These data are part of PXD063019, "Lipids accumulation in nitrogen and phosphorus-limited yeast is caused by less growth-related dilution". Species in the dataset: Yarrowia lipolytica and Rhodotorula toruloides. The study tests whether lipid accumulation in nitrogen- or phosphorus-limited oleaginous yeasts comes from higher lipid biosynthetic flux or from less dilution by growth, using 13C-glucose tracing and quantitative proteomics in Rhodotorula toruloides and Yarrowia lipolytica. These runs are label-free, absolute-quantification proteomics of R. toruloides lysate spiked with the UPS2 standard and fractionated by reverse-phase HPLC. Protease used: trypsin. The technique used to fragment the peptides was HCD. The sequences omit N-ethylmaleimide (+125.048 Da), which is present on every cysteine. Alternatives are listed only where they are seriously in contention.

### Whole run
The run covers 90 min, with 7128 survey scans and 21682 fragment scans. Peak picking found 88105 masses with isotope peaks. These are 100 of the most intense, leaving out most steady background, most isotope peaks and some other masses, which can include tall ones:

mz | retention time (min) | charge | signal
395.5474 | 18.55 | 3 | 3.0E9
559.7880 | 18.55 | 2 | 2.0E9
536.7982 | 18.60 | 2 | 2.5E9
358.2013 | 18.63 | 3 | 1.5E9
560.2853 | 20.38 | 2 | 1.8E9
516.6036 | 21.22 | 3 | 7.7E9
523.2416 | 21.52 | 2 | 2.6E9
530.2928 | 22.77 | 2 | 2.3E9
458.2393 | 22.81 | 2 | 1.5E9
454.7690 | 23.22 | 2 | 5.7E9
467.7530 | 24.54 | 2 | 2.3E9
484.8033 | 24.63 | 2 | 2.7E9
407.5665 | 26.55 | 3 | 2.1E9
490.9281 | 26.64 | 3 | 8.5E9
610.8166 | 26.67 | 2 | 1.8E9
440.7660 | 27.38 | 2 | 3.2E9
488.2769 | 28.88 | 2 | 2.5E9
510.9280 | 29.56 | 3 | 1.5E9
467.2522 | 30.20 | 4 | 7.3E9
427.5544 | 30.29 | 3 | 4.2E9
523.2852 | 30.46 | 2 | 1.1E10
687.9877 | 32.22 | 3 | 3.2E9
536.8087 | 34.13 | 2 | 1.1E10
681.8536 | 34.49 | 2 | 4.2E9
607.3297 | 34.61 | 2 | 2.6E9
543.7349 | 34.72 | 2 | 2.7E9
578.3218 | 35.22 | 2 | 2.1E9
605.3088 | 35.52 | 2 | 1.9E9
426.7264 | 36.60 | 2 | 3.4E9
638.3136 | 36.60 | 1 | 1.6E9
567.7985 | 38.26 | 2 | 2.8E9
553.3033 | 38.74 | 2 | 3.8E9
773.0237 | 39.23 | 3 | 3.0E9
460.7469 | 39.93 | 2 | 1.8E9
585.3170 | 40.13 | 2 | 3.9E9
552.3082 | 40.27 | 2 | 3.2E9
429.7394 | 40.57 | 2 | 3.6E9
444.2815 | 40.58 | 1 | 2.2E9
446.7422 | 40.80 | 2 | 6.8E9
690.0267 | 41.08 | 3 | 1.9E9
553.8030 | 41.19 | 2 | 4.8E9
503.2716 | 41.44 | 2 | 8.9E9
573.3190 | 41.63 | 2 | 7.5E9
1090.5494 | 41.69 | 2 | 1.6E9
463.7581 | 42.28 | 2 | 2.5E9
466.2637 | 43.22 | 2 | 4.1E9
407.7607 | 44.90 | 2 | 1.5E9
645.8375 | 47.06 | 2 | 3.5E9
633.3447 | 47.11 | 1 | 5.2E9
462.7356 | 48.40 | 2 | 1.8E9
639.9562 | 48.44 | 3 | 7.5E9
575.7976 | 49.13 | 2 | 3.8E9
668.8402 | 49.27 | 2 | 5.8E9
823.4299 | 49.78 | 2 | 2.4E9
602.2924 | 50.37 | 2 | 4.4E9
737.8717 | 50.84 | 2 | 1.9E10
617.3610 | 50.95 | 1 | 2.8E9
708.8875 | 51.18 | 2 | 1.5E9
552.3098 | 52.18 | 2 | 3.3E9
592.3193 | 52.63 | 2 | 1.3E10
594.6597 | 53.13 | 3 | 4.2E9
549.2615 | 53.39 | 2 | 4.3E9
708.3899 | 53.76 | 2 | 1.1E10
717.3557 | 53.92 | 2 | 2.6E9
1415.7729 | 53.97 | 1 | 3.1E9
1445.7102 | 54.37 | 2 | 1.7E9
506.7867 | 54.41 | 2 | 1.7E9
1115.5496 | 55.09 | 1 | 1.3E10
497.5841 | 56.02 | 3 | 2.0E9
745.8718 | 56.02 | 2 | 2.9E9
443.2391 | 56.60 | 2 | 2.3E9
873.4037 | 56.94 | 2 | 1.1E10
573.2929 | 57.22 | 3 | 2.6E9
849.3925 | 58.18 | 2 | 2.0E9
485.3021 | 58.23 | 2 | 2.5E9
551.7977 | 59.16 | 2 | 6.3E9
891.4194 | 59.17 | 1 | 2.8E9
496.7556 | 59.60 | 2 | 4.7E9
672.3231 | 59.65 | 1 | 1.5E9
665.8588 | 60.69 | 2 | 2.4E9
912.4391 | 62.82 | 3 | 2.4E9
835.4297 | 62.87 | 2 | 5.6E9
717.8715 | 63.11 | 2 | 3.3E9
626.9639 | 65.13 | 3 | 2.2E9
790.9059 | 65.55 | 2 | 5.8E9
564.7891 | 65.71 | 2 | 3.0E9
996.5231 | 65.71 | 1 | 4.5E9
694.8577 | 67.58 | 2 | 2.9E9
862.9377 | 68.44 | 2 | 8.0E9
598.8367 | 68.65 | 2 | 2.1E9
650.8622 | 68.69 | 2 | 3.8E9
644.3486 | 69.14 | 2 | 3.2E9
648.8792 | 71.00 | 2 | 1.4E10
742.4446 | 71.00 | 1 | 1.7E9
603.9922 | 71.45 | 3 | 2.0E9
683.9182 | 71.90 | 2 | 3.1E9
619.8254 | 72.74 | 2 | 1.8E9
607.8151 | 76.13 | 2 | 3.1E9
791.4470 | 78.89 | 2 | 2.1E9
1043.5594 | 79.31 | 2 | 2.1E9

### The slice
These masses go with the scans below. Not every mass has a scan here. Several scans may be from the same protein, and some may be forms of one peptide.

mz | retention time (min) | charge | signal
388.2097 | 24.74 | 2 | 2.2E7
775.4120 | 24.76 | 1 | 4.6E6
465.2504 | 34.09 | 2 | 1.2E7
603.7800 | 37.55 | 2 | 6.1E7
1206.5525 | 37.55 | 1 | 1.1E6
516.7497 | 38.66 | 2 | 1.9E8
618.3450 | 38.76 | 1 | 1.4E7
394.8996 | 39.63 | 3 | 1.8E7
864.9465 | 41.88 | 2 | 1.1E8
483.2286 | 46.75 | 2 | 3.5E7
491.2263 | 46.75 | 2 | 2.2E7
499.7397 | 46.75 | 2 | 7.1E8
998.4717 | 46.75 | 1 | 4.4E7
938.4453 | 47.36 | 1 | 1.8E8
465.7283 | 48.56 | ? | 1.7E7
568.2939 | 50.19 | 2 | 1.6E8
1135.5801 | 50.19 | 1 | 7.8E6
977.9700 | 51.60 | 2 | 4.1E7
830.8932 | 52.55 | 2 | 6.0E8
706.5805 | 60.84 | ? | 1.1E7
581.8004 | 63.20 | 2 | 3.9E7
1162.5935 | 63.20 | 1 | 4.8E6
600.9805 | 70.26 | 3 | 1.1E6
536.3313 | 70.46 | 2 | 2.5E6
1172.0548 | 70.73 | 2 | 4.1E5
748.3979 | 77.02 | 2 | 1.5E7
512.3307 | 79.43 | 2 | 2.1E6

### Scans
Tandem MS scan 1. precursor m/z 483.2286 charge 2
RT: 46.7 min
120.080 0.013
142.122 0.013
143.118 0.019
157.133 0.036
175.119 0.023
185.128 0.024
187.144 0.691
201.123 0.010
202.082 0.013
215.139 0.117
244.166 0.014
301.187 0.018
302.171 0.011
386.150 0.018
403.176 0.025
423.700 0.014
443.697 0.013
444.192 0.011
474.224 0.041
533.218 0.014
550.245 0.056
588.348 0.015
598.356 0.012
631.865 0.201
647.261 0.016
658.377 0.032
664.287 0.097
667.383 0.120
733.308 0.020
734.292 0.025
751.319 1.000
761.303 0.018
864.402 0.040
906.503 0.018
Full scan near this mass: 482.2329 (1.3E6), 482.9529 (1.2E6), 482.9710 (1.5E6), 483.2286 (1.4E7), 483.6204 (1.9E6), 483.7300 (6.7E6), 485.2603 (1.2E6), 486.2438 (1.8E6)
Marked peaks: [(175.119, "y_1"), (403.176, "y_2"), (550.245, "y_3"), (664.287, "y_4"), (751.319, "y_5"), (864.402, "y_6"), (215.139, "b_2"), (302.171, "b_3"), (386.150, "y_2-NH3"), (533.218, "y_3-NH3"), (647.261, "y_4-NH3"), (733.308, "y_5-H2O"), (734.292, "y_5-NH3"), (423.700, "y_6-H2O 2+"), (187.144, "a_2"), (474.224, "prec-H2O 2+"), (201.123, "internal LS"), (202.082, "internal SN"), (120.080, "Imm-F")]
What it could be:
  TLSNFCR: 99%

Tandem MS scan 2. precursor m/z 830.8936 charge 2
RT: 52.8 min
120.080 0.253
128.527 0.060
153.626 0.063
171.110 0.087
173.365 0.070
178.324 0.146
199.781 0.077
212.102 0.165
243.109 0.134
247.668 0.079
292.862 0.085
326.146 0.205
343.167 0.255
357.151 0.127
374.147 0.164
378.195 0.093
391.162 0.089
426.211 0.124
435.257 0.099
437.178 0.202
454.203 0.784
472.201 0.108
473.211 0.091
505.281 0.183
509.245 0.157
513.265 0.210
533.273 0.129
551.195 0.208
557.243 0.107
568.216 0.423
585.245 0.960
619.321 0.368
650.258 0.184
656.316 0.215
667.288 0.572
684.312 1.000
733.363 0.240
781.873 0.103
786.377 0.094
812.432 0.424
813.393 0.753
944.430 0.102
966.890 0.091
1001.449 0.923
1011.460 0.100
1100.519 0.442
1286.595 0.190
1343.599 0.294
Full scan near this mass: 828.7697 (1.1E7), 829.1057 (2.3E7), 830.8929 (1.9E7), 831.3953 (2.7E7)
Marked peaks: [(513.265, "y_5"), (944.430, "y_10"), (1001.449, "y_11"), (1100.519, "y_12"), (1343.599, "y_15"), (171.110, "b_2"), (212.102, "internal GGP"), (391.162, "internal FGGE"), (120.080, "Imm-F")]
What it could be:
  GLFGGEVGDTTGGPGPDK: 90%

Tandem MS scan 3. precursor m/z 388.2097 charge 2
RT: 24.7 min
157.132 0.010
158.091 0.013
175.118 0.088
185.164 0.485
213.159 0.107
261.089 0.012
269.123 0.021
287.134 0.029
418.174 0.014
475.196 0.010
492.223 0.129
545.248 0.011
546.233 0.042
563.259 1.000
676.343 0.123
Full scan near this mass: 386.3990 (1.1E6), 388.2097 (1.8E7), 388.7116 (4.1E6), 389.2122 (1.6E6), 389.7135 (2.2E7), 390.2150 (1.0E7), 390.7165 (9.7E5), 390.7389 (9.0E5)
Marked peaks: [(175.118, "y_1"), (492.223, "y_4"), (563.259, "y_5"), (676.343, "y_6"), (213.159, "b_2"), (158.091, "y_1-NH3"), (287.134, "y_2-NH3"), (418.174, "y_3-NH3"), (475.196, "y_4-NH3"), (545.248, "y_5-H2O"), (546.233, "y_5-NH3"), (185.164, "a_2"), (261.089, "internal ME")]
What it could be:
  VIAGMER: 99%

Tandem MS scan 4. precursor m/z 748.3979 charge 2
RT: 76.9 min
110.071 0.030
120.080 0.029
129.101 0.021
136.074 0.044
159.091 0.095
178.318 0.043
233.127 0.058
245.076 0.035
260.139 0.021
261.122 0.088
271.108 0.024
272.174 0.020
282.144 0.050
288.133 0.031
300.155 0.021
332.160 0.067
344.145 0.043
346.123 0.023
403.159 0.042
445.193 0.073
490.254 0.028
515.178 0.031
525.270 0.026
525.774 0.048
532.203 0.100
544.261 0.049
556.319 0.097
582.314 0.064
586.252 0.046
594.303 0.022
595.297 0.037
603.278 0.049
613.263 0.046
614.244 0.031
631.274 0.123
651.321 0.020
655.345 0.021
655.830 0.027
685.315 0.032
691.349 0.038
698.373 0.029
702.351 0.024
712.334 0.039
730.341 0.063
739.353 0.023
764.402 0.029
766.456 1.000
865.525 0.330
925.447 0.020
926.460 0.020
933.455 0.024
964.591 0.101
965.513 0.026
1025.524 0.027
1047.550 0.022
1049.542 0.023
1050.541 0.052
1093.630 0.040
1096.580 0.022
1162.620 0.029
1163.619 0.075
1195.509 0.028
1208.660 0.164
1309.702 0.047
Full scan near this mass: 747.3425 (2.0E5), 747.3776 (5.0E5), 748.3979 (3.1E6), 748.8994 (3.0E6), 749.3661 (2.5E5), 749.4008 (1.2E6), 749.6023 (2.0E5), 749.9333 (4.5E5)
Marked peaks: [(556.319, "y_5"), (766.456, "y_7"), (865.525, "y_8"), (964.591, "y_9"), (1093.630, "y_10"), (1208.660, "y_11"), (1309.702, "y_12"), (288.133, "b_2"), (403.159, "b_3"), (532.203, "b_4"), (631.274, "b_5"), (730.341, "b_6"), (613.263, "b_5-H2O"), (712.334, "b_6-H2O"), (260.139, "a_2"), (603.278, "a_5"), (245.076, "internal DE"), (344.145, "internal DEV"), (346.123, "internal TDE"), (445.193, "internal TDEV"), (159.091, "Imm-W")]
What it could be:
  WTDEVVPLPNLGR: 65%
  WTDEVVPIPNLGR: 30%
I/L variants: identical fragment masses.

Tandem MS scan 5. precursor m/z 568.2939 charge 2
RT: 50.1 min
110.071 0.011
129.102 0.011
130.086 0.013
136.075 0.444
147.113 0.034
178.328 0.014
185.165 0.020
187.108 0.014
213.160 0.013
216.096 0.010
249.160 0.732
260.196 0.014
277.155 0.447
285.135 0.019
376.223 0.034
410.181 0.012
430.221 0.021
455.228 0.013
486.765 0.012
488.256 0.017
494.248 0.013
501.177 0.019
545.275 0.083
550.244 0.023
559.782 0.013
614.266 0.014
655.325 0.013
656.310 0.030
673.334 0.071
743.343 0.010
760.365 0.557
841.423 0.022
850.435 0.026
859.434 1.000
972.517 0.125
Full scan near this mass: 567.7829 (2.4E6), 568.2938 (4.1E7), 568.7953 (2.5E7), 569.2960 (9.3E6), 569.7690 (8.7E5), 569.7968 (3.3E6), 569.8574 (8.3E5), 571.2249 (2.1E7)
Marked peaks: [(147.113, "y_1"), (260.196, "y_2"), (488.256, "y_3"), (545.275, "y_4"), (673.334, "y_5"), (760.365, "y_6"), (859.434, "y_7"), (430.221, "y_7 2+"), (972.517, "y_8"), (486.765, "y_8 2+"), (277.155, "b_2"), (376.223, "b_3"), (129.102, "y_1-H2O"), (130.086, "y_1-NH3"), (656.310, "y_5-NH3"), (743.343, "y_6-NH3"), (841.423, "y_7-H2O"), (249.160, "a_2"), (559.782, "prec-NH3 2+"), (185.165, "internal LV-CO"), (187.108, "internal VS"), (213.160, "internal LV"), (216.096, "internal SQ"), (501.177, "internal SQGC"), (136.075, "Imm-Y")]
What it could be:
  YLVSQGCIK: 99%

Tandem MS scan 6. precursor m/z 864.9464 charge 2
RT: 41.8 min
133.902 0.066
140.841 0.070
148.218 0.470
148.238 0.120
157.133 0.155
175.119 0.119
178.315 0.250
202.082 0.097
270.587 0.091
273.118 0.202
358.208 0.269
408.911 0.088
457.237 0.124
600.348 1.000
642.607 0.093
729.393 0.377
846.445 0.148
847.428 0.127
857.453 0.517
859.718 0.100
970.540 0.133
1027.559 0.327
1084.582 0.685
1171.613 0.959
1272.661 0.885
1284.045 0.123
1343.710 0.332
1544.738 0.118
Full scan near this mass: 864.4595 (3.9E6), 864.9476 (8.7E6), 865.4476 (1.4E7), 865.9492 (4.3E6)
Marked peaks: [(175.119, "y_1"), (600.348, "y_5"), (729.393, "y_6"), (857.453, "y_7"), (970.540, "y_8"), (1027.559, "y_9"), (1084.582, "y_10"), (1171.613, "y_11"), (1272.661, "y_12"), (1343.710, "y_13"), (457.237, "b_5"), (157.133, "a_2"), (202.082, "internal SN")]
What it could be:
  AISNATSGGLQEPSQIR: 99%

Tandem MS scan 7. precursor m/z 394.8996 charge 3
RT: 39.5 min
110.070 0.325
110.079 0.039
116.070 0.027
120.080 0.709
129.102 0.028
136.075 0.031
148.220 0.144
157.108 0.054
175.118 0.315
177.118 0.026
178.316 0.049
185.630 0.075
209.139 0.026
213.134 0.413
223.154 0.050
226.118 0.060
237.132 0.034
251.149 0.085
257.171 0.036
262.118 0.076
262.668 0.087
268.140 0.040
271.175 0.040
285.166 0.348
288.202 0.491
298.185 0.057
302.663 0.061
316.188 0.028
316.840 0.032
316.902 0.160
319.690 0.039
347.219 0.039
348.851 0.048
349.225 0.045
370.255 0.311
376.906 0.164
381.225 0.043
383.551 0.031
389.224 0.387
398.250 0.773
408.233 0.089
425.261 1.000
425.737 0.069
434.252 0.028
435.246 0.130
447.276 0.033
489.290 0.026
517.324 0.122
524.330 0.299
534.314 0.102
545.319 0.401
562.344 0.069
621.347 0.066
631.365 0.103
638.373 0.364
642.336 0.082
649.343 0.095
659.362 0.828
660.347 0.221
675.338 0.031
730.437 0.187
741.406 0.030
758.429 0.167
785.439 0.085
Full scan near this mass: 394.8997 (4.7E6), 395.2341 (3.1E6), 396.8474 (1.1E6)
Marked peaks: [(175.118, "y_1"), (288.202, "y_2"), (425.261, "y_3"), (213.134, "y_3 2+"), (524.330, "y_4"), (262.668, "y_4 2+"), (638.373, "y_5"), (319.690, "y_5 2+"), (785.439, "y_6"), (285.166, "b_2"), (398.250, "b_3"), (545.319, "b_4"), (659.362, "b_5"), (758.429, "b_6"), (157.108, "y_1-H2O"), (271.175, "y_2-NH3"), (408.233, "y_3-NH3"), (621.347, "y_5-NH3"), (268.140, "b_2-NH3"), (381.225, "b_3-NH3"), (642.336, "b_5-NH3"), (741.406, "b_6-NH3"), (257.171, "a_2"), (370.255, "a_3"), (517.324, "a_4"), (631.365, "a_5"), (730.437, "a_6"), (389.224, "prec-NH3 3+"), (209.139, "internal VH-CO"), (223.154, "internal HL-CO"), (237.132, "internal VH"), (251.149, "internal HL"), (262.118, "internal FN"), (110.070, "Imm-H"), (120.080, "Imm-F")]
What it could be:
  RQIFNVHLR: 99%

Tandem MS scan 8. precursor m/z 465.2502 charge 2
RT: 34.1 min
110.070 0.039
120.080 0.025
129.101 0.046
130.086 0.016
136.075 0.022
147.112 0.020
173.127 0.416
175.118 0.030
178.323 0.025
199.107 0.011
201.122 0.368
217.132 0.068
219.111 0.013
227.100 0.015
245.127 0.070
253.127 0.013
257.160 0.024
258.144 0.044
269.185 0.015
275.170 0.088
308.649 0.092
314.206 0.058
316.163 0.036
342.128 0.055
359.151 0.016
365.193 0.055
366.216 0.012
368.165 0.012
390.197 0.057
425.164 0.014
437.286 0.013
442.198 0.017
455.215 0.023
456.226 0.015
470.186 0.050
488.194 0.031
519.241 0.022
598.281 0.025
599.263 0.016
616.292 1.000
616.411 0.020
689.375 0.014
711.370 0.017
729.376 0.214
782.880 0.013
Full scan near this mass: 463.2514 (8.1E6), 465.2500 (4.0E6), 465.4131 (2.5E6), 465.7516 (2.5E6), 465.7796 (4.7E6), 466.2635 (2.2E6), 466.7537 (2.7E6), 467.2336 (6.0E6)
Marked peaks: [(147.112, "y_1"), (275.170, "y_2"), (390.197, "y_3"), (519.241, "y_4"), (616.292, "y_5"), (308.649, "y_5 2+"), (729.376, "y_6"), (365.193, "y_6 2+"), (201.122, "b_2"), (314.206, "b_3"), (129.101, "y_1-H2O"), (130.086, "y_1-NH3"), (257.160, "y_2-H2O"), (258.144, "y_2-NH3"), (598.281, "y_5-H2O"), (599.263, "y_5-NH3"), (711.370, "y_6-H2O"), (173.127, "a_2"), (199.107, "internal PE-CO"), (227.100, "internal PE"), (342.128, "internal PED"), (455.215, "internal LPED"), (470.186, "internal PEDQ")]
What it could be:
  LSLPEDQK: 75%

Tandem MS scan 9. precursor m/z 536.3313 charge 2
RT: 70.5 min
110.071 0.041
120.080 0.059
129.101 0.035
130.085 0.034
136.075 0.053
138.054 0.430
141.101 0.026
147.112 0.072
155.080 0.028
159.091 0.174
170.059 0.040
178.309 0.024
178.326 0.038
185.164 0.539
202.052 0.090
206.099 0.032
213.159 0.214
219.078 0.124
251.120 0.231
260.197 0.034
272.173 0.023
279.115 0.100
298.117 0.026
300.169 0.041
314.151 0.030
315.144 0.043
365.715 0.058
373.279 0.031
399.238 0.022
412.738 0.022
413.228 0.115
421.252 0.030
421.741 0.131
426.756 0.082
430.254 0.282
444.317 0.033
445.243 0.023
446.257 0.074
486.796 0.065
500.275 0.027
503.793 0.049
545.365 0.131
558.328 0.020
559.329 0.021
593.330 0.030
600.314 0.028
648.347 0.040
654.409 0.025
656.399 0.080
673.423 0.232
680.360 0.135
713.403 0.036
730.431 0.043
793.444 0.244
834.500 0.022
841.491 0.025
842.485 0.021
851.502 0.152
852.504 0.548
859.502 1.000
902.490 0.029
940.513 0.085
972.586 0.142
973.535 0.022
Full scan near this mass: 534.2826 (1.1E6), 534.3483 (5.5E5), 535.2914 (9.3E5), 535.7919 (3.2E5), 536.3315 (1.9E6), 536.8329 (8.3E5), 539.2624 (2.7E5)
Marked peaks: [(147.112, "y_1"), (260.197, "y_2"), (373.279, "y_3"), (444.317, "y_4"), (545.365, "y_5"), (673.423, "y_6"), (859.502, "y_7"), (430.254, "y_7 2+"), (972.586, "y_8"), (486.796, "y_8 2+"), (213.159, "b_2"), (399.238, "b_3"), (129.101, "y_1-H2O"), (130.085, "y_1-NH3"), (656.399, "y_6-NH3"), (841.491, "y_7-H2O"), (421.252, "y_7-H2O 2+"), (421.741, "y_7-NH3 2+"), (185.164, "a_2"), (272.173, "internal LW-CO"), (300.169, "internal LW"), (315.144, "internal WQ"), (159.091, "Imm-W")]
What it could be:
  VLWQTALLK: 99%

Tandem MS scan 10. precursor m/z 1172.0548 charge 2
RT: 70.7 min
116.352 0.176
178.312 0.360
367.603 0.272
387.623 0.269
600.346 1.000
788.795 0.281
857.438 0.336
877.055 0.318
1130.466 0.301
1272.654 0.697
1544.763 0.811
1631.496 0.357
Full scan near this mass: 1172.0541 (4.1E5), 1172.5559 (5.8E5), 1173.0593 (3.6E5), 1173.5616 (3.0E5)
Compared with scan 6, the neutral mass is about 614.22 Da heavier. Recurring here: scan 6's y_5, y_7 and y_12.
Marked peaks: [(600.346, "y_5"), (857.438, "y_7"), (1272.654, "y_12"), (1544.763, "y_15")]
What it could be:
  EACWAISNATSGGLQEPSQIR: 60%

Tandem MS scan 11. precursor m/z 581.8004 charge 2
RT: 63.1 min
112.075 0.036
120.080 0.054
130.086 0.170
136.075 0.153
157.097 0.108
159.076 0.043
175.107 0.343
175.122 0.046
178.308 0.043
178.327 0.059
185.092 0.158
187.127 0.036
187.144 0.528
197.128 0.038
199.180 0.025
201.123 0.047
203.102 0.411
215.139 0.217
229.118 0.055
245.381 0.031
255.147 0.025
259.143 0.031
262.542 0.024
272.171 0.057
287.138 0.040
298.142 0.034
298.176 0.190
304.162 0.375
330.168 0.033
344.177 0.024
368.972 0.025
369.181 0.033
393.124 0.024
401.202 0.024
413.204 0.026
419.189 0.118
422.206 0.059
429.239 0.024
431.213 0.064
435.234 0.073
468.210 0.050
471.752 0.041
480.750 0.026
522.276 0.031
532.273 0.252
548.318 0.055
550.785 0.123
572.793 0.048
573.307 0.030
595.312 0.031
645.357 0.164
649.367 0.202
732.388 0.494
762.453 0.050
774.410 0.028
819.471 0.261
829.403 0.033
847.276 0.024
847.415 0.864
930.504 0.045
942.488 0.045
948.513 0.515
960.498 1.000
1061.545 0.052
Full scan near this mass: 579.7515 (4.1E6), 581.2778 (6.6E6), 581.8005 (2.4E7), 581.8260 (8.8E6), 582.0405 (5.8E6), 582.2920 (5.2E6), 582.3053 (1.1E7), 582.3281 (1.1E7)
Marked peaks: [(304.162, "y_2"), (419.189, "y_3"), (532.273, "y_4"), (645.357, "y_5"), (732.388, "y_6"), (847.415, "y_7"), (960.498, "y_8"), (480.750, "y_8 2+"), (1061.545, "y_9"), (203.102, "b_2"), (431.213, "b_4"), (287.138, "y_2-NH3"), (829.403, "y_7-H2O"), (942.488, "y_8-H2O"), (471.752, "y_8-H2O 2+"), (522.276, "y_9-H2O 2+"), (185.092, "b_2-H2O"), (298.176, "b_3-H2O"), (413.204, "b_4-H2O"), (175.107, "a_2"), (572.793, "prec-H2O 2+"), (187.144, "internal TL-CO"), (197.128, "internal TL-H2O"), (201.123, "internal SL"), (215.139, "internal TL"), (229.118, "internal LD"), (330.168, "internal TLD")]
What it could be:
  TTLDSLLDER: 99%

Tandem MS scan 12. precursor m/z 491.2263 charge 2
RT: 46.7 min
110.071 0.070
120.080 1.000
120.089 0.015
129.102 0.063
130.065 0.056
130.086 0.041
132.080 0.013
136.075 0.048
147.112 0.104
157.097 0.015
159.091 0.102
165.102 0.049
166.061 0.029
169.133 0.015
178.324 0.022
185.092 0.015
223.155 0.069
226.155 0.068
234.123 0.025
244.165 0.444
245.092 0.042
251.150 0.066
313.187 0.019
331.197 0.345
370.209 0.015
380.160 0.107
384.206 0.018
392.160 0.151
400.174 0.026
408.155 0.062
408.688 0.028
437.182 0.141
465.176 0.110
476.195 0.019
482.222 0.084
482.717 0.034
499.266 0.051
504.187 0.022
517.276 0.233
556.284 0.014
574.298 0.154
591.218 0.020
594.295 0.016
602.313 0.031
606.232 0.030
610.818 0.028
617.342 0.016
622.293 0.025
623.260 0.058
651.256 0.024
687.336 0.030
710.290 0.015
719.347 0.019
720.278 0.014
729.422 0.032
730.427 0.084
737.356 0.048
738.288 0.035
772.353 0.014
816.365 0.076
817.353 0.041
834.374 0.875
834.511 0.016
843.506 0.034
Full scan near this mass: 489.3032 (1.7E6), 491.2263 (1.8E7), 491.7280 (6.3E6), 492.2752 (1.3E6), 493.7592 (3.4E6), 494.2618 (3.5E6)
Marked peaks: [(147.112, "y_1"), (244.165, "y_2"), (331.197, "y_3"), (517.276, "y_4"), (574.298, "y_5"), (737.356, "y_6"), (834.374, "y_7"), (245.092, "b_2"), (408.155, "b_3"), (465.176, "b_4"), (651.256, "b_5"), (738.288, "b_6"), (129.102, "y_1-H2O"), (130.086, "y_1-NH3"), (226.155, "y_2-H2O"), (313.187, "y_3-H2O"), (499.266, "y_4-H2O"), (556.284, "y_5-H2O"), (719.347, "y_6-H2O"), (816.365, "y_7-H2O"), (817.353, "y_7-NH3"), (408.688, "y_7-H2O 2+"), (720.278, "b_6-H2O"), (380.160, "a_3"), (437.182, "a_4"), (623.260, "a_5"), (710.290, "a_6"), (482.222, "prec-H2O 2+"), (482.717, "prec-NH3 2+"), (157.097, "internal SP-CO"), (185.092, "internal SP"), (504.187, "internal N[Ammonia-loss]YGW"), (120.080, "Imm-F"), (136.075, "Imm-Y"), (159.091, "Imm-W")]
What it could be:
  FN[Ammonia-loss]YGWSPK: 75%

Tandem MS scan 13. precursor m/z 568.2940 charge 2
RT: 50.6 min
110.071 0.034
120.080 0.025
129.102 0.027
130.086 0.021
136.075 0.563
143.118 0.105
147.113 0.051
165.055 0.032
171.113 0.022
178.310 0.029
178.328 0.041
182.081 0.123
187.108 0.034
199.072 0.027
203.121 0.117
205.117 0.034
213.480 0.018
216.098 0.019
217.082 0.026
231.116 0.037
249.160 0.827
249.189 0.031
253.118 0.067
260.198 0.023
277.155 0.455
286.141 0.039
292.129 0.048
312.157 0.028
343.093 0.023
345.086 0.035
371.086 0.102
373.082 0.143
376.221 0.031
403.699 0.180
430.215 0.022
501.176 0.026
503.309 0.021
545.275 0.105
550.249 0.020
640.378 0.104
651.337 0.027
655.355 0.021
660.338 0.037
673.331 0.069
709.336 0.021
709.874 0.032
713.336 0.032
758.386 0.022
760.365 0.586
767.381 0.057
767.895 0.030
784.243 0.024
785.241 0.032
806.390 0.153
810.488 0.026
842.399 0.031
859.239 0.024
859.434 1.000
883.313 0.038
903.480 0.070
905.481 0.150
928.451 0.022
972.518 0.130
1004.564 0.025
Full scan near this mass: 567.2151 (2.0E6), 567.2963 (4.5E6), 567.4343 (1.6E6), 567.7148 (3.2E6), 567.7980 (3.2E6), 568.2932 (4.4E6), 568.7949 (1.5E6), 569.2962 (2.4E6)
The same precursor as scan 5 and at about the same time. The peaks in common include that scan's b_3, y_1, y_2, y_4, y_5, y_6, y_7 and y_8.
Marked peaks: [(147.113, "y_1"), (260.198, "y_2"), (545.275, "y_4"), (673.331, "y_5"), (760.365, "y_6"), (859.434, "y_7"), (972.518, "y_8"), (277.155, "b_2"), (376.221, "b_3"), (129.102, "y_1-H2O"), (130.086, "y_1-NH3"), (842.399, "y_7-NH3"), (249.160, "a_2"), (187.108, "internal VS"), (216.098, "internal SQ"), (501.176, "internal SQGC"), (136.075, "Imm-Y")]
What it could be:
  YLVSQGCIK: 99%

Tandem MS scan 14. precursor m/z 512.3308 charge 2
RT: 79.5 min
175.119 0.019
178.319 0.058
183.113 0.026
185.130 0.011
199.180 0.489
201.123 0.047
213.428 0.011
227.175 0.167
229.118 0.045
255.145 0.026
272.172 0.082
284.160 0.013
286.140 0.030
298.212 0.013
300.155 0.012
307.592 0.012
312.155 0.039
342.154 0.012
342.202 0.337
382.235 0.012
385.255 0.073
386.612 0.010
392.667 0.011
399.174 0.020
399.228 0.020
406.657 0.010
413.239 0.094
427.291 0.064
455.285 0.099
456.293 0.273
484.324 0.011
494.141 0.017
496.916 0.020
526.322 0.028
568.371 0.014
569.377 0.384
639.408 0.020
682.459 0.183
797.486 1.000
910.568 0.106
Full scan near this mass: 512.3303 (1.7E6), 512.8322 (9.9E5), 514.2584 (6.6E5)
Marked peaks: [(175.119, "y_1"), (272.172, "y_2"), (385.255, "y_3"), (456.293, "y_4"), (569.377, "y_5"), (682.459, "y_6"), (797.486, "y_7"), (910.568, "y_8"), (227.175, "b_2"), (342.202, "b_3"), (455.285, "b_4"), (568.371, "b_5"), (639.408, "b_6"), (255.145, "y_2-NH3"), (199.180, "a_2"), (427.291, "a_4"), (185.130, "internal LA"), (201.123, "internal ID-CO"), (229.118, "internal ID"), (298.212, "internal ILA"), (413.239, "internal DILA")]
What it could be:
  IIDILAIPR: 99%

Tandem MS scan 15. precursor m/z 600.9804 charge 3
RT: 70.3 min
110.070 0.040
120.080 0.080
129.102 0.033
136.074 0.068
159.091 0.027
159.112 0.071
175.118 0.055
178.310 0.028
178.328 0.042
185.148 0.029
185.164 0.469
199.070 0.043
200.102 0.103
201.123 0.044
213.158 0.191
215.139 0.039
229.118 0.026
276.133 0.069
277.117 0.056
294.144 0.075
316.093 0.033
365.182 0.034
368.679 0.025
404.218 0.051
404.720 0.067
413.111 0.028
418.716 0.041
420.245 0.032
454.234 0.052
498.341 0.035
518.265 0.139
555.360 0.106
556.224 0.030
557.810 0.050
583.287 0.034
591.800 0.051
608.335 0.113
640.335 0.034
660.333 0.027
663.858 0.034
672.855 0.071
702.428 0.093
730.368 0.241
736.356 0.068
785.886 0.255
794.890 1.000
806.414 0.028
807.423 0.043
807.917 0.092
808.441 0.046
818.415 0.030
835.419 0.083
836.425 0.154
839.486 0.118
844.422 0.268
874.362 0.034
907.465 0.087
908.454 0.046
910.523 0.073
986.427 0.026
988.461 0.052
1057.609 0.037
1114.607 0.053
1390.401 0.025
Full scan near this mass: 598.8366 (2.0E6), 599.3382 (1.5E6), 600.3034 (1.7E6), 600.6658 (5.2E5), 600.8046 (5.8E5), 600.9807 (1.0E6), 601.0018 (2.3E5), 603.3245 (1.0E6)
Marked peaks: [(175.118, "y_1"), (498.341, "y_4"), (555.360, "y_5"), (702.428, "y_6"), (839.486, "y_7"), (420.245, "y_7 2+"), (910.523, "y_8"), (1114.607, "y_10"), (557.810, "y_10 2+"), (608.335, "y_11 2+"), (672.855, "y_12 2+"), (730.368, "y_13 2+"), (794.890, "y_14 2+"), (844.422, "y_15 2+"), (213.158, "b_2"), (785.886, "y_14-H2O 2+"), (835.419, "y_15-H2O 2+"), (185.164, "a_2"), (201.123, "internal VE-CO"), (229.118, "internal VE"), (276.133, "internal GFA"), (110.070, "Imm-H"), (120.080, "Imm-F")]
What it could be:
  IVEDETGFAHFGPLIR: 99%

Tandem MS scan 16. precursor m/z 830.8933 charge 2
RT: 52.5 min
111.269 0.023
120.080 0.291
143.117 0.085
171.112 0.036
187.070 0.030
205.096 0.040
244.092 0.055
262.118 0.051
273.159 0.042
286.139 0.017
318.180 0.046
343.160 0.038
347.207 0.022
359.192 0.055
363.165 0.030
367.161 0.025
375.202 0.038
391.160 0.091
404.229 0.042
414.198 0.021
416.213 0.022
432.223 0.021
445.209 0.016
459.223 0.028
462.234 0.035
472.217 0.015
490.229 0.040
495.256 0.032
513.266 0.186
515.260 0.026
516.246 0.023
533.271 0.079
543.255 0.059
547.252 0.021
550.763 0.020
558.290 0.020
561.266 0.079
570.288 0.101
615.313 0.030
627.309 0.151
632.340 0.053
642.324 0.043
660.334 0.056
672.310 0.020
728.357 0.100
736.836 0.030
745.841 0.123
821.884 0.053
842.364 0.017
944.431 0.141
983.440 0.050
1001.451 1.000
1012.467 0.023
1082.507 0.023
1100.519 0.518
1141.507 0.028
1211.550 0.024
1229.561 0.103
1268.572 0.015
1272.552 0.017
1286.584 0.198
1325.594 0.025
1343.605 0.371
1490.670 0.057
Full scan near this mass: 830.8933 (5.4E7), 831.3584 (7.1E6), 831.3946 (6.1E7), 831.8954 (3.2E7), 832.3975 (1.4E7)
Same precursor as scan 2 and at about the same time. The peaks in common include that scan's b_2, y_5, y_10, y_11, y_12 and y_15.
Marked peaks: [(359.192, "y_3"), (416.213, "y_4"), (513.266, "y_5"), (570.288, "y_6"), (627.309, "y_7"), (728.357, "y_8"), (944.431, "y_10"), (1001.451, "y_11"), (1100.519, "y_12"), (550.763, "y_12 2+"), (1229.561, "y_13"), (1286.584, "y_14"), (1343.605, "y_15"), (672.310, "y_15 2+"), (1490.670, "y_16"), (745.841, "y_16 2+"), (171.112, "b_2"), (318.180, "b_3"), (375.202, "b_4"), (432.223, "b_5"), (561.266, "b_6"), (660.334, "b_7"), (495.256, "y_5-H2O"), (983.440, "y_11-H2O"), (1082.507, "y_12-H2O"), (1211.550, "y_13-H2O"), (1268.572, "y_14-H2O"), (1325.594, "y_15-H2O"), (736.836, "y_16-H2O 2+"), (543.255, "b_6-H2O"), (642.324, "b_7-H2O"), (143.117, "a_2"), (347.207, "a_4"), (404.229, "a_5"), (533.271, "a_6"), (632.340, "a_7"), (821.884, "prec-H2O 2+"), (187.070, "internal GE"), (205.096, "internal FG"), (244.092, "internal GGE"), (262.118, "internal FGG"), (286.139, "internal GEV"), (343.160, "internal GGEV"), (367.161, "internal PGPD"), (391.160, "internal FGGE"), (120.080, "Imm-F")]
What it could be:
  GLFGGEVGDTTGGPGPDK: 99%

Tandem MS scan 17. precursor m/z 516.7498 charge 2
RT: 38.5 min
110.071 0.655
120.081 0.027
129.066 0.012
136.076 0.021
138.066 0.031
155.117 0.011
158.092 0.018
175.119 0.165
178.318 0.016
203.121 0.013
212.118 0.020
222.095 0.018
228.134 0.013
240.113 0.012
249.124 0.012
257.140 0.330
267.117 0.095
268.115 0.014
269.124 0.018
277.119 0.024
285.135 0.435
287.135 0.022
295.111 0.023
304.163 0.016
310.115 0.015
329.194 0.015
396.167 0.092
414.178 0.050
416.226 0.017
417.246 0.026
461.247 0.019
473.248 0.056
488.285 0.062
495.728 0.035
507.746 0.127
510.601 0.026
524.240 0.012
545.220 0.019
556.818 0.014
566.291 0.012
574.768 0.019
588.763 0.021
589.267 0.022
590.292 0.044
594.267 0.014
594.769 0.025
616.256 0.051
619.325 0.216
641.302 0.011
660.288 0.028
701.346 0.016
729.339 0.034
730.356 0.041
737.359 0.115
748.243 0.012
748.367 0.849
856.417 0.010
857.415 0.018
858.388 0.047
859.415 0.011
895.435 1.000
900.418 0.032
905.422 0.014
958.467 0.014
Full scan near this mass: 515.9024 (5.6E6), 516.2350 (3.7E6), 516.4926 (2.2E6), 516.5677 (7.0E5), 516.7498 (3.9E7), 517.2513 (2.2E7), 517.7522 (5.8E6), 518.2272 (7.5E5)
Marked peaks: [(175.119, "y_1"), (304.163, "y_2"), (417.246, "y_3"), (488.285, "y_4"), (619.325, "y_5"), (748.367, "y_6"), (895.435, "y_7"), (285.135, "b_2"), (414.178, "b_3"), (545.220, "b_4"), (616.256, "b_5"), (729.339, "b_6"), (858.388, "b_7"), (158.092, "y_1-NH3"), (287.135, "y_2-NH3"), (730.356, "y_6-H2O"), (396.167, "b_3-H2O"), (257.140, "a_2"), (701.346, "a_6"), (507.746, "prec-H2O 2+"), (249.124, "internal FE-CO"), (277.119, "internal FE"), (110.071, "Imm-H"), (120.081, "Imm-F")]
What it could be:
  HFEMAIER: 99%

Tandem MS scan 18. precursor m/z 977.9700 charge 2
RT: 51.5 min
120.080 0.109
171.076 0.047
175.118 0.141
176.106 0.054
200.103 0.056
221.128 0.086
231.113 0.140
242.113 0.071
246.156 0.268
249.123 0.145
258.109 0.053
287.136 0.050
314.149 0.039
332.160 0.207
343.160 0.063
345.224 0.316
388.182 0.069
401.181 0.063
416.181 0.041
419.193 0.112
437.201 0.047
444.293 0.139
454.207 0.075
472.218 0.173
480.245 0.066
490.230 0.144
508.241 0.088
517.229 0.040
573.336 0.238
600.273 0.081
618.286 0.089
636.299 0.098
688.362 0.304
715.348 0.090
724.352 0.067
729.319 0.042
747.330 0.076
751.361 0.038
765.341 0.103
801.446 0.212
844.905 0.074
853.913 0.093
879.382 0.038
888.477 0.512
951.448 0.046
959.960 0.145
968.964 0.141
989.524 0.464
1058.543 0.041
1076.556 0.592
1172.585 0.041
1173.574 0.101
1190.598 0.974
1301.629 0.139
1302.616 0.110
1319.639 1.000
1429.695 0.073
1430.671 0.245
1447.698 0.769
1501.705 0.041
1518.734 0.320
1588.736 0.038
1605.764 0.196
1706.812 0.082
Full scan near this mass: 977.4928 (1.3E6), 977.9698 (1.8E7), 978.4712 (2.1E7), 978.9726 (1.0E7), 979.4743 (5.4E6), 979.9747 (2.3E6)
Marked peaks: [(175.118, "y_1"), (246.156, "y_2"), (345.224, "y_3"), (444.293, "y_4"), (573.336, "y_5"), (688.362, "y_6"), (801.446, "y_7"), (888.477, "y_8"), (989.524, "y_9"), (1076.556, "y_10"), (1190.598, "y_11"), (1319.639, "y_12"), (1447.698, "y_13"), (724.352, "y_13 2+"), (1518.734, "y_14"), (1605.764, "y_15"), (1706.812, "y_16"), (853.913, "y_16 2+"), (249.123, "b_2"), (437.201, "b_4"), (508.241, "b_5"), (636.299, "b_6"), (765.341, "b_7"), (879.382, "b_8"), (1058.543, "y_10-H2O"), (1172.585, "y_11-H2O"), (1173.574, "y_11-NH3"), (1301.629, "y_12-H2O"), (1302.616, "y_12-NH3"), (1429.695, "y_13-H2O"), (1430.671, "y_13-NH3"), (715.348, "y_13-H2O 2+"), (1501.705, "y_14-NH3"), (751.361, "y_14-NH3 2+"), (1588.736, "y_15-NH3"), (844.905, "y_16-H2O 2+"), (231.113, "b_2-H2O"), (332.160, "b_3-H2O"), (419.193, "b_4-H2O"), (490.230, "b_5-H2O"), (618.286, "b_6-H2O"), (747.330, "b_7-H2O"), (221.128, "a_2"), (480.245, "a_5"), (968.964, "prec-H2O 2+"), (200.103, "internal AQ"), (258.109, "internal QE"), (287.136, "internal SAQ"), (388.182, "internal TSAQ"), (120.080, "Imm-F")]
What it could be:
  FTTSAQENSTSLDEVVAR: 99%

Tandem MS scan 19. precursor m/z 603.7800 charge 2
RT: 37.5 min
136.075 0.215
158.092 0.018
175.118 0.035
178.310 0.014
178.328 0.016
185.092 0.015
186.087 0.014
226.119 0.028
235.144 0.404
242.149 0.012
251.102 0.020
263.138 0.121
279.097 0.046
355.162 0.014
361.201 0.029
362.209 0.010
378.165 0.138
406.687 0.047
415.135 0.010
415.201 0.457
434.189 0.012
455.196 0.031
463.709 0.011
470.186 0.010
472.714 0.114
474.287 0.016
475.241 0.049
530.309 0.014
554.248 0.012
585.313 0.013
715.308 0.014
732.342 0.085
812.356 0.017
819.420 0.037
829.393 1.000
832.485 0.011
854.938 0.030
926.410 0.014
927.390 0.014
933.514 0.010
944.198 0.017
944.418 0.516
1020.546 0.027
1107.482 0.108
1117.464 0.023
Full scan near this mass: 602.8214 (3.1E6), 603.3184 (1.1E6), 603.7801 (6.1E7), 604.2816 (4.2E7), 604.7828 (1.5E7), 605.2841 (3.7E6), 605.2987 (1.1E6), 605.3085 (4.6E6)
Marked peaks: [(175.118, "y_1"), (361.201, "y_2"), (475.241, "y_3"), (732.342, "y_5"), (829.393, "y_6"), (415.201, "y_6 2+"), (944.418, "y_7"), (472.714, "y_7 2+"), (1107.482, "y_8"), (554.248, "y_8 2+"), (263.138, "b_2"), (378.165, "b_3"), (158.092, "y_1-NH3"), (715.308, "y_5-NH3"), (406.687, "y_6-NH3 2+"), (926.410, "y_7-H2O"), (927.390, "y_7-NH3"), (463.709, "y_7-H2O 2+"), (235.144, "a_2"), (226.119, "internal PQ"), (251.102, "internal YD-CO"), (279.097, "internal YD"), (355.162, "internal PQE"), (470.186, "internal DPQE"), (136.075, "Imm-Y")]
What it could be:
  VYDPQENWR: 99%

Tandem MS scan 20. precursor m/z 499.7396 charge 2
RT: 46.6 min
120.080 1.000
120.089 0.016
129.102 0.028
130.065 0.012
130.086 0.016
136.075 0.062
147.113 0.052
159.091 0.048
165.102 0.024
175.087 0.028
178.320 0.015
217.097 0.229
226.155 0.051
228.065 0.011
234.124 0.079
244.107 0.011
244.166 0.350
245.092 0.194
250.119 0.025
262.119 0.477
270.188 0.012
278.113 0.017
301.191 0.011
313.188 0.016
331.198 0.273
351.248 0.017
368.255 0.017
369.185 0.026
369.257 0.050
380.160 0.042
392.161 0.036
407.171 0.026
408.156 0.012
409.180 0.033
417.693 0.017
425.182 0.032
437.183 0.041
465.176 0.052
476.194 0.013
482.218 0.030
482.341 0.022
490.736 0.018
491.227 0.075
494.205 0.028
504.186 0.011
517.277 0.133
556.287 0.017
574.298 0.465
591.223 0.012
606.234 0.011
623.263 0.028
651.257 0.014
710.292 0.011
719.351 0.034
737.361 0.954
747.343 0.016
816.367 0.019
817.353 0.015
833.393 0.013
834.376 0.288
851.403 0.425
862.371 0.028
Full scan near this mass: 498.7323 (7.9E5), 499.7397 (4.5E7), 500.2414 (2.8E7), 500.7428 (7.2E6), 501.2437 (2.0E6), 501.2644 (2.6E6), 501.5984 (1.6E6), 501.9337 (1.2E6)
Marked peaks: [(147.113, "y_1"), (244.166, "y_2"), (331.198, "y_3"), (517.277, "y_4"), (574.298, "y_5"), (737.361, "y_6"), (369.185, "y_6 2+"), (851.403, "y_7"), (262.119, "b_2"), (425.182, "b_3"), (129.102, "y_1-H2O"), (130.086, "y_1-NH3"), (226.155, "y_2-H2O"), (313.188, "y_3-H2O"), (556.287, "y_5-H2O"), (719.351, "y_6-H2O"), (833.393, "y_7-H2O"), (834.376, "y_7-NH3"), (417.693, "y_7-NH3 2+"), (244.107, "b_2-H2O"), (245.092, "b_2-NH3"), (407.171, "b_3-H2O"), (408.156, "b_3-NH3"), (465.176, "b_4-NH3"), (651.257, "b_5-NH3"), (234.124, "a_2"), (490.736, "prec-H2O 2+"), (491.227, "prec-NH3 2+"), (250.119, "internal NY-CO"), (278.113, "internal NY"), (494.205, "internal YGWS"), (120.080, "Imm-F"), (136.075, "Imm-Y"), (159.091, "Imm-W")]
What it could be:
  FNYGWSPK: 99%

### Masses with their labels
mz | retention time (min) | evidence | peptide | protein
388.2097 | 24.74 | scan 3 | VIAGMER | Proteophosphoglycan ppg4 (A0A0K3C7B6)
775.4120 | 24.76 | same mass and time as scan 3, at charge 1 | VIAGMER | Proteophosphoglycan ppg4 (A0A0K3C7B6)
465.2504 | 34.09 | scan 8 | LSLPEDQK (uncertain) | -
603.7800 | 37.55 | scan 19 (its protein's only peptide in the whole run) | VYDPQENWR | BY PROTMAP: gi|472581380|gb|EMS19119.1| U3 small nucleolar RNA-associated protein 15 [Rhodosporidium toruloides NP11] gi|647395432|emb|CDR36842.1| RHTO0S02e07536g1_1 [Rhodosporidium toruloides] (A0A0K3CIS0) (rests on one peptide)
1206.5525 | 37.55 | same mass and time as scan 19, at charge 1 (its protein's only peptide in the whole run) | VYDPQENWR | BY PROTMAP: gi|472581380|gb|EMS19119.1| U3 small nucleolar RNA-associated protein 15 [Rhodosporidium toruloides NP11] gi|647395432|emb|CDR36842.1| RHTO0S02e07536g1_1 [Rhodosporidium toruloides] (A0A0K3CIS0) (rests on one peptide)
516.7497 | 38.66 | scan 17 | HFEMAIER | Proteophosphoglycan ppg4 (A0A0K3C7B6)
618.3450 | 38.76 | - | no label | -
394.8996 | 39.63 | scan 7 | RQIFNVHLR | Proteophosphoglycan ppg4 (A0A0K3C7B6)
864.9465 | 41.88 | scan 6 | AISNATSGGLQEPSQIR | Importin subunit alpha (A0A0K3CCF3)
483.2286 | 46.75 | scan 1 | TLSNFCR | Importin subunit alpha (A0A0K3CCF3)
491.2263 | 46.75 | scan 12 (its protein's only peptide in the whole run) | FN[Ammonia-loss]YGWSPK (uncertain) | BY PROTMAP: gi|472583183|gb|EMS20837.1| mitochondrial import receptor subunit TOM40 [Rhodosporidium toruloides NP11] gi|647397407|emb|CDR40390.1| RHTO0S05e02762g1_1 [Rhodosporidium toruloides] (A0A0K3CK86), if the peptide is right (rests on one peptide)
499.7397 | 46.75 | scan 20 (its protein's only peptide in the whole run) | FNYGWSPK | BY PROTMAP: gi|472583183|gb|EMS20837.1| mitochondrial import receptor subunit TOM40 [Rhodosporidium toruloides NP11] gi|647397407|emb|CDR40390.1| RHTO0S05e02762g1_1 [Rhodosporidium toruloides] (A0A0K3CK86) (rests on one peptide)
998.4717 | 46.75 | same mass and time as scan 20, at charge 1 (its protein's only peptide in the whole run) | FNYGWSPK | BY PROTMAP: gi|472583183|gb|EMS20837.1| mitochondrial import receptor subunit TOM40 [Rhodosporidium toruloides NP11] gi|647397407|emb|CDR40390.1| RHTO0S05e02762g1_1 [Rhodosporidium toruloides] (A0A0K3CK86) (rests on one peptide)
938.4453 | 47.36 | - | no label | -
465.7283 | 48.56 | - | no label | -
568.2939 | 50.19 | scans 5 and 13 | YLVSQGCIK | Importin subunit alpha (A0A0K3CCF3)
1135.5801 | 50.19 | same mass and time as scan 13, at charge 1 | YLVSQGCIK | Importin subunit alpha (A0A0K3CCF3)
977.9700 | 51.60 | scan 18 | FTTSAQENSTSLDEVVAR | BY PROTMAP: gi|472587260|gb|EMS24759.1| heat shock protein Hsp90 [Rhodosporidium toruloides NP11] gi|647401187|emb|CDR47262.1| RHTO0S14e01200g1_1 [Rhodosporidium toruloides] (A0A0K3CAF4)
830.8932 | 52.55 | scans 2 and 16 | GLFGGEVGDTTGGPGPDK | Proteophosphoglycan ppg4 (A0A0K3C7B6)
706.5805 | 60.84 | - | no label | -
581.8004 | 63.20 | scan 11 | TTLDSLLDER | BY PROTMAP: gi|472587509|gb|EMS25005.1| cohesin complex subunit SA-1/2 [Rhodosporidium toruloides NP11] gi|647398558|emb|CDR42575.1| RHTO0S07e01508g1_1 [Rhodosporidium toruloides] (A0A0K3CDJ1)
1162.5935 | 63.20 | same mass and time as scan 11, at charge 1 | TTLDSLLDER | BY PROTMAP: gi|472587509|gb|EMS25005.1| cohesin complex subunit SA-1/2 [Rhodosporidium toruloides NP11] gi|647398558|emb|CDR42575.1| RHTO0S07e01508g1_1 [Rhodosporidium toruloides] (A0A0K3CDJ1)
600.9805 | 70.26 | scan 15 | IVEDETGFAHFGPLIR | Proteophosphoglycan ppg4 (A0A0K3CGR1)
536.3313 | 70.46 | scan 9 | VLWQTALLK | BY PROTMAP: gi|472587260|gb|EMS24759.1| heat shock protein Hsp90 [Rhodosporidium toruloides NP11] gi|647401187|emb|CDR47262.1| RHTO0S14e01200g1_1 [Rhodosporidium toruloides] (A0A0K3CAF4)
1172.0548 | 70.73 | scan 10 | EACWAISNATSGGLQEPSQIR (uncertain) | Importin subunit alpha (A0A0K3CCF3), if the peptide is right
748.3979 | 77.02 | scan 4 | WTDEVVPLPNLGR (I or L uncertain) | Proteophosphoglycan ppg4 (A0A0K3CGR1)
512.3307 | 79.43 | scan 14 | IIDILAIPR | BY PROTMAP: gi|472587509|gb|EMS25005.1| cohesin complex subunit SA-1/2 [Rhodosporidium toruloides NP11] gi|647398558|emb|CDR42575.1| RHTO0S07e01508g1_1 [Rhodosporidium toruloides] (A0A0K3CDJ1)

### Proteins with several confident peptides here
- Scans 1, 5, 6 and 13: 3 peptides of Importin subunit alpha (FGENESH: predicted gene_4.230, A0A0K3CCF3). These scans cover residues 221-227 and 389-414 of its 530 residues. Scan 10 may belong here too.
- Scans 2, 3, 7, 16 and 17: 4 peptides of Proteophosphoglycan ppg4 (FGENESH: predicted gene_2.624, A0A0K3C7B6). These scans cover residues 98-115, 514-522 and 695-709 of its 955 residues.
- Scans 4 and 15: 2 peptides of Proteophosphoglycan ppg4 (FGENESH: predicted gene_3.658, A0A0K3CGR1). These scans cover residues 390-402 and 470-485 of its 611 residues.
- Scans 9 and 18: 2 peptides of BY PROTMAP: gi|472587260|gb|EMS24759.1| heat shock protein Hsp90 [Rhodosporidium toruloides NP11] gi|647401187|emb|CDR47262.1| RHTO0S14e01200g1_1 [Rhodosporidium toruloides] (FGENESH: predicted gene_2.550, A0A0K3CAF4). These scans cover residues 470-487 and 678-686 of its 810 residues.
- Scans 11 and 14: 2 peptides of BY PROTMAP: gi|472587509|gb|EMS25005.1| cohesin complex subunit SA-1/2 [Rhodosporidium toruloides NP11] gi|647398558|emb|CDR42575.1| RHTO0S07e01508g1_1 [Rhodosporidium toruloides] (FGENESH: predicted gene_7.15, A0A0K3CDJ1). These scans cover residues 768-776 and 1299-1308 of its 1530 residues.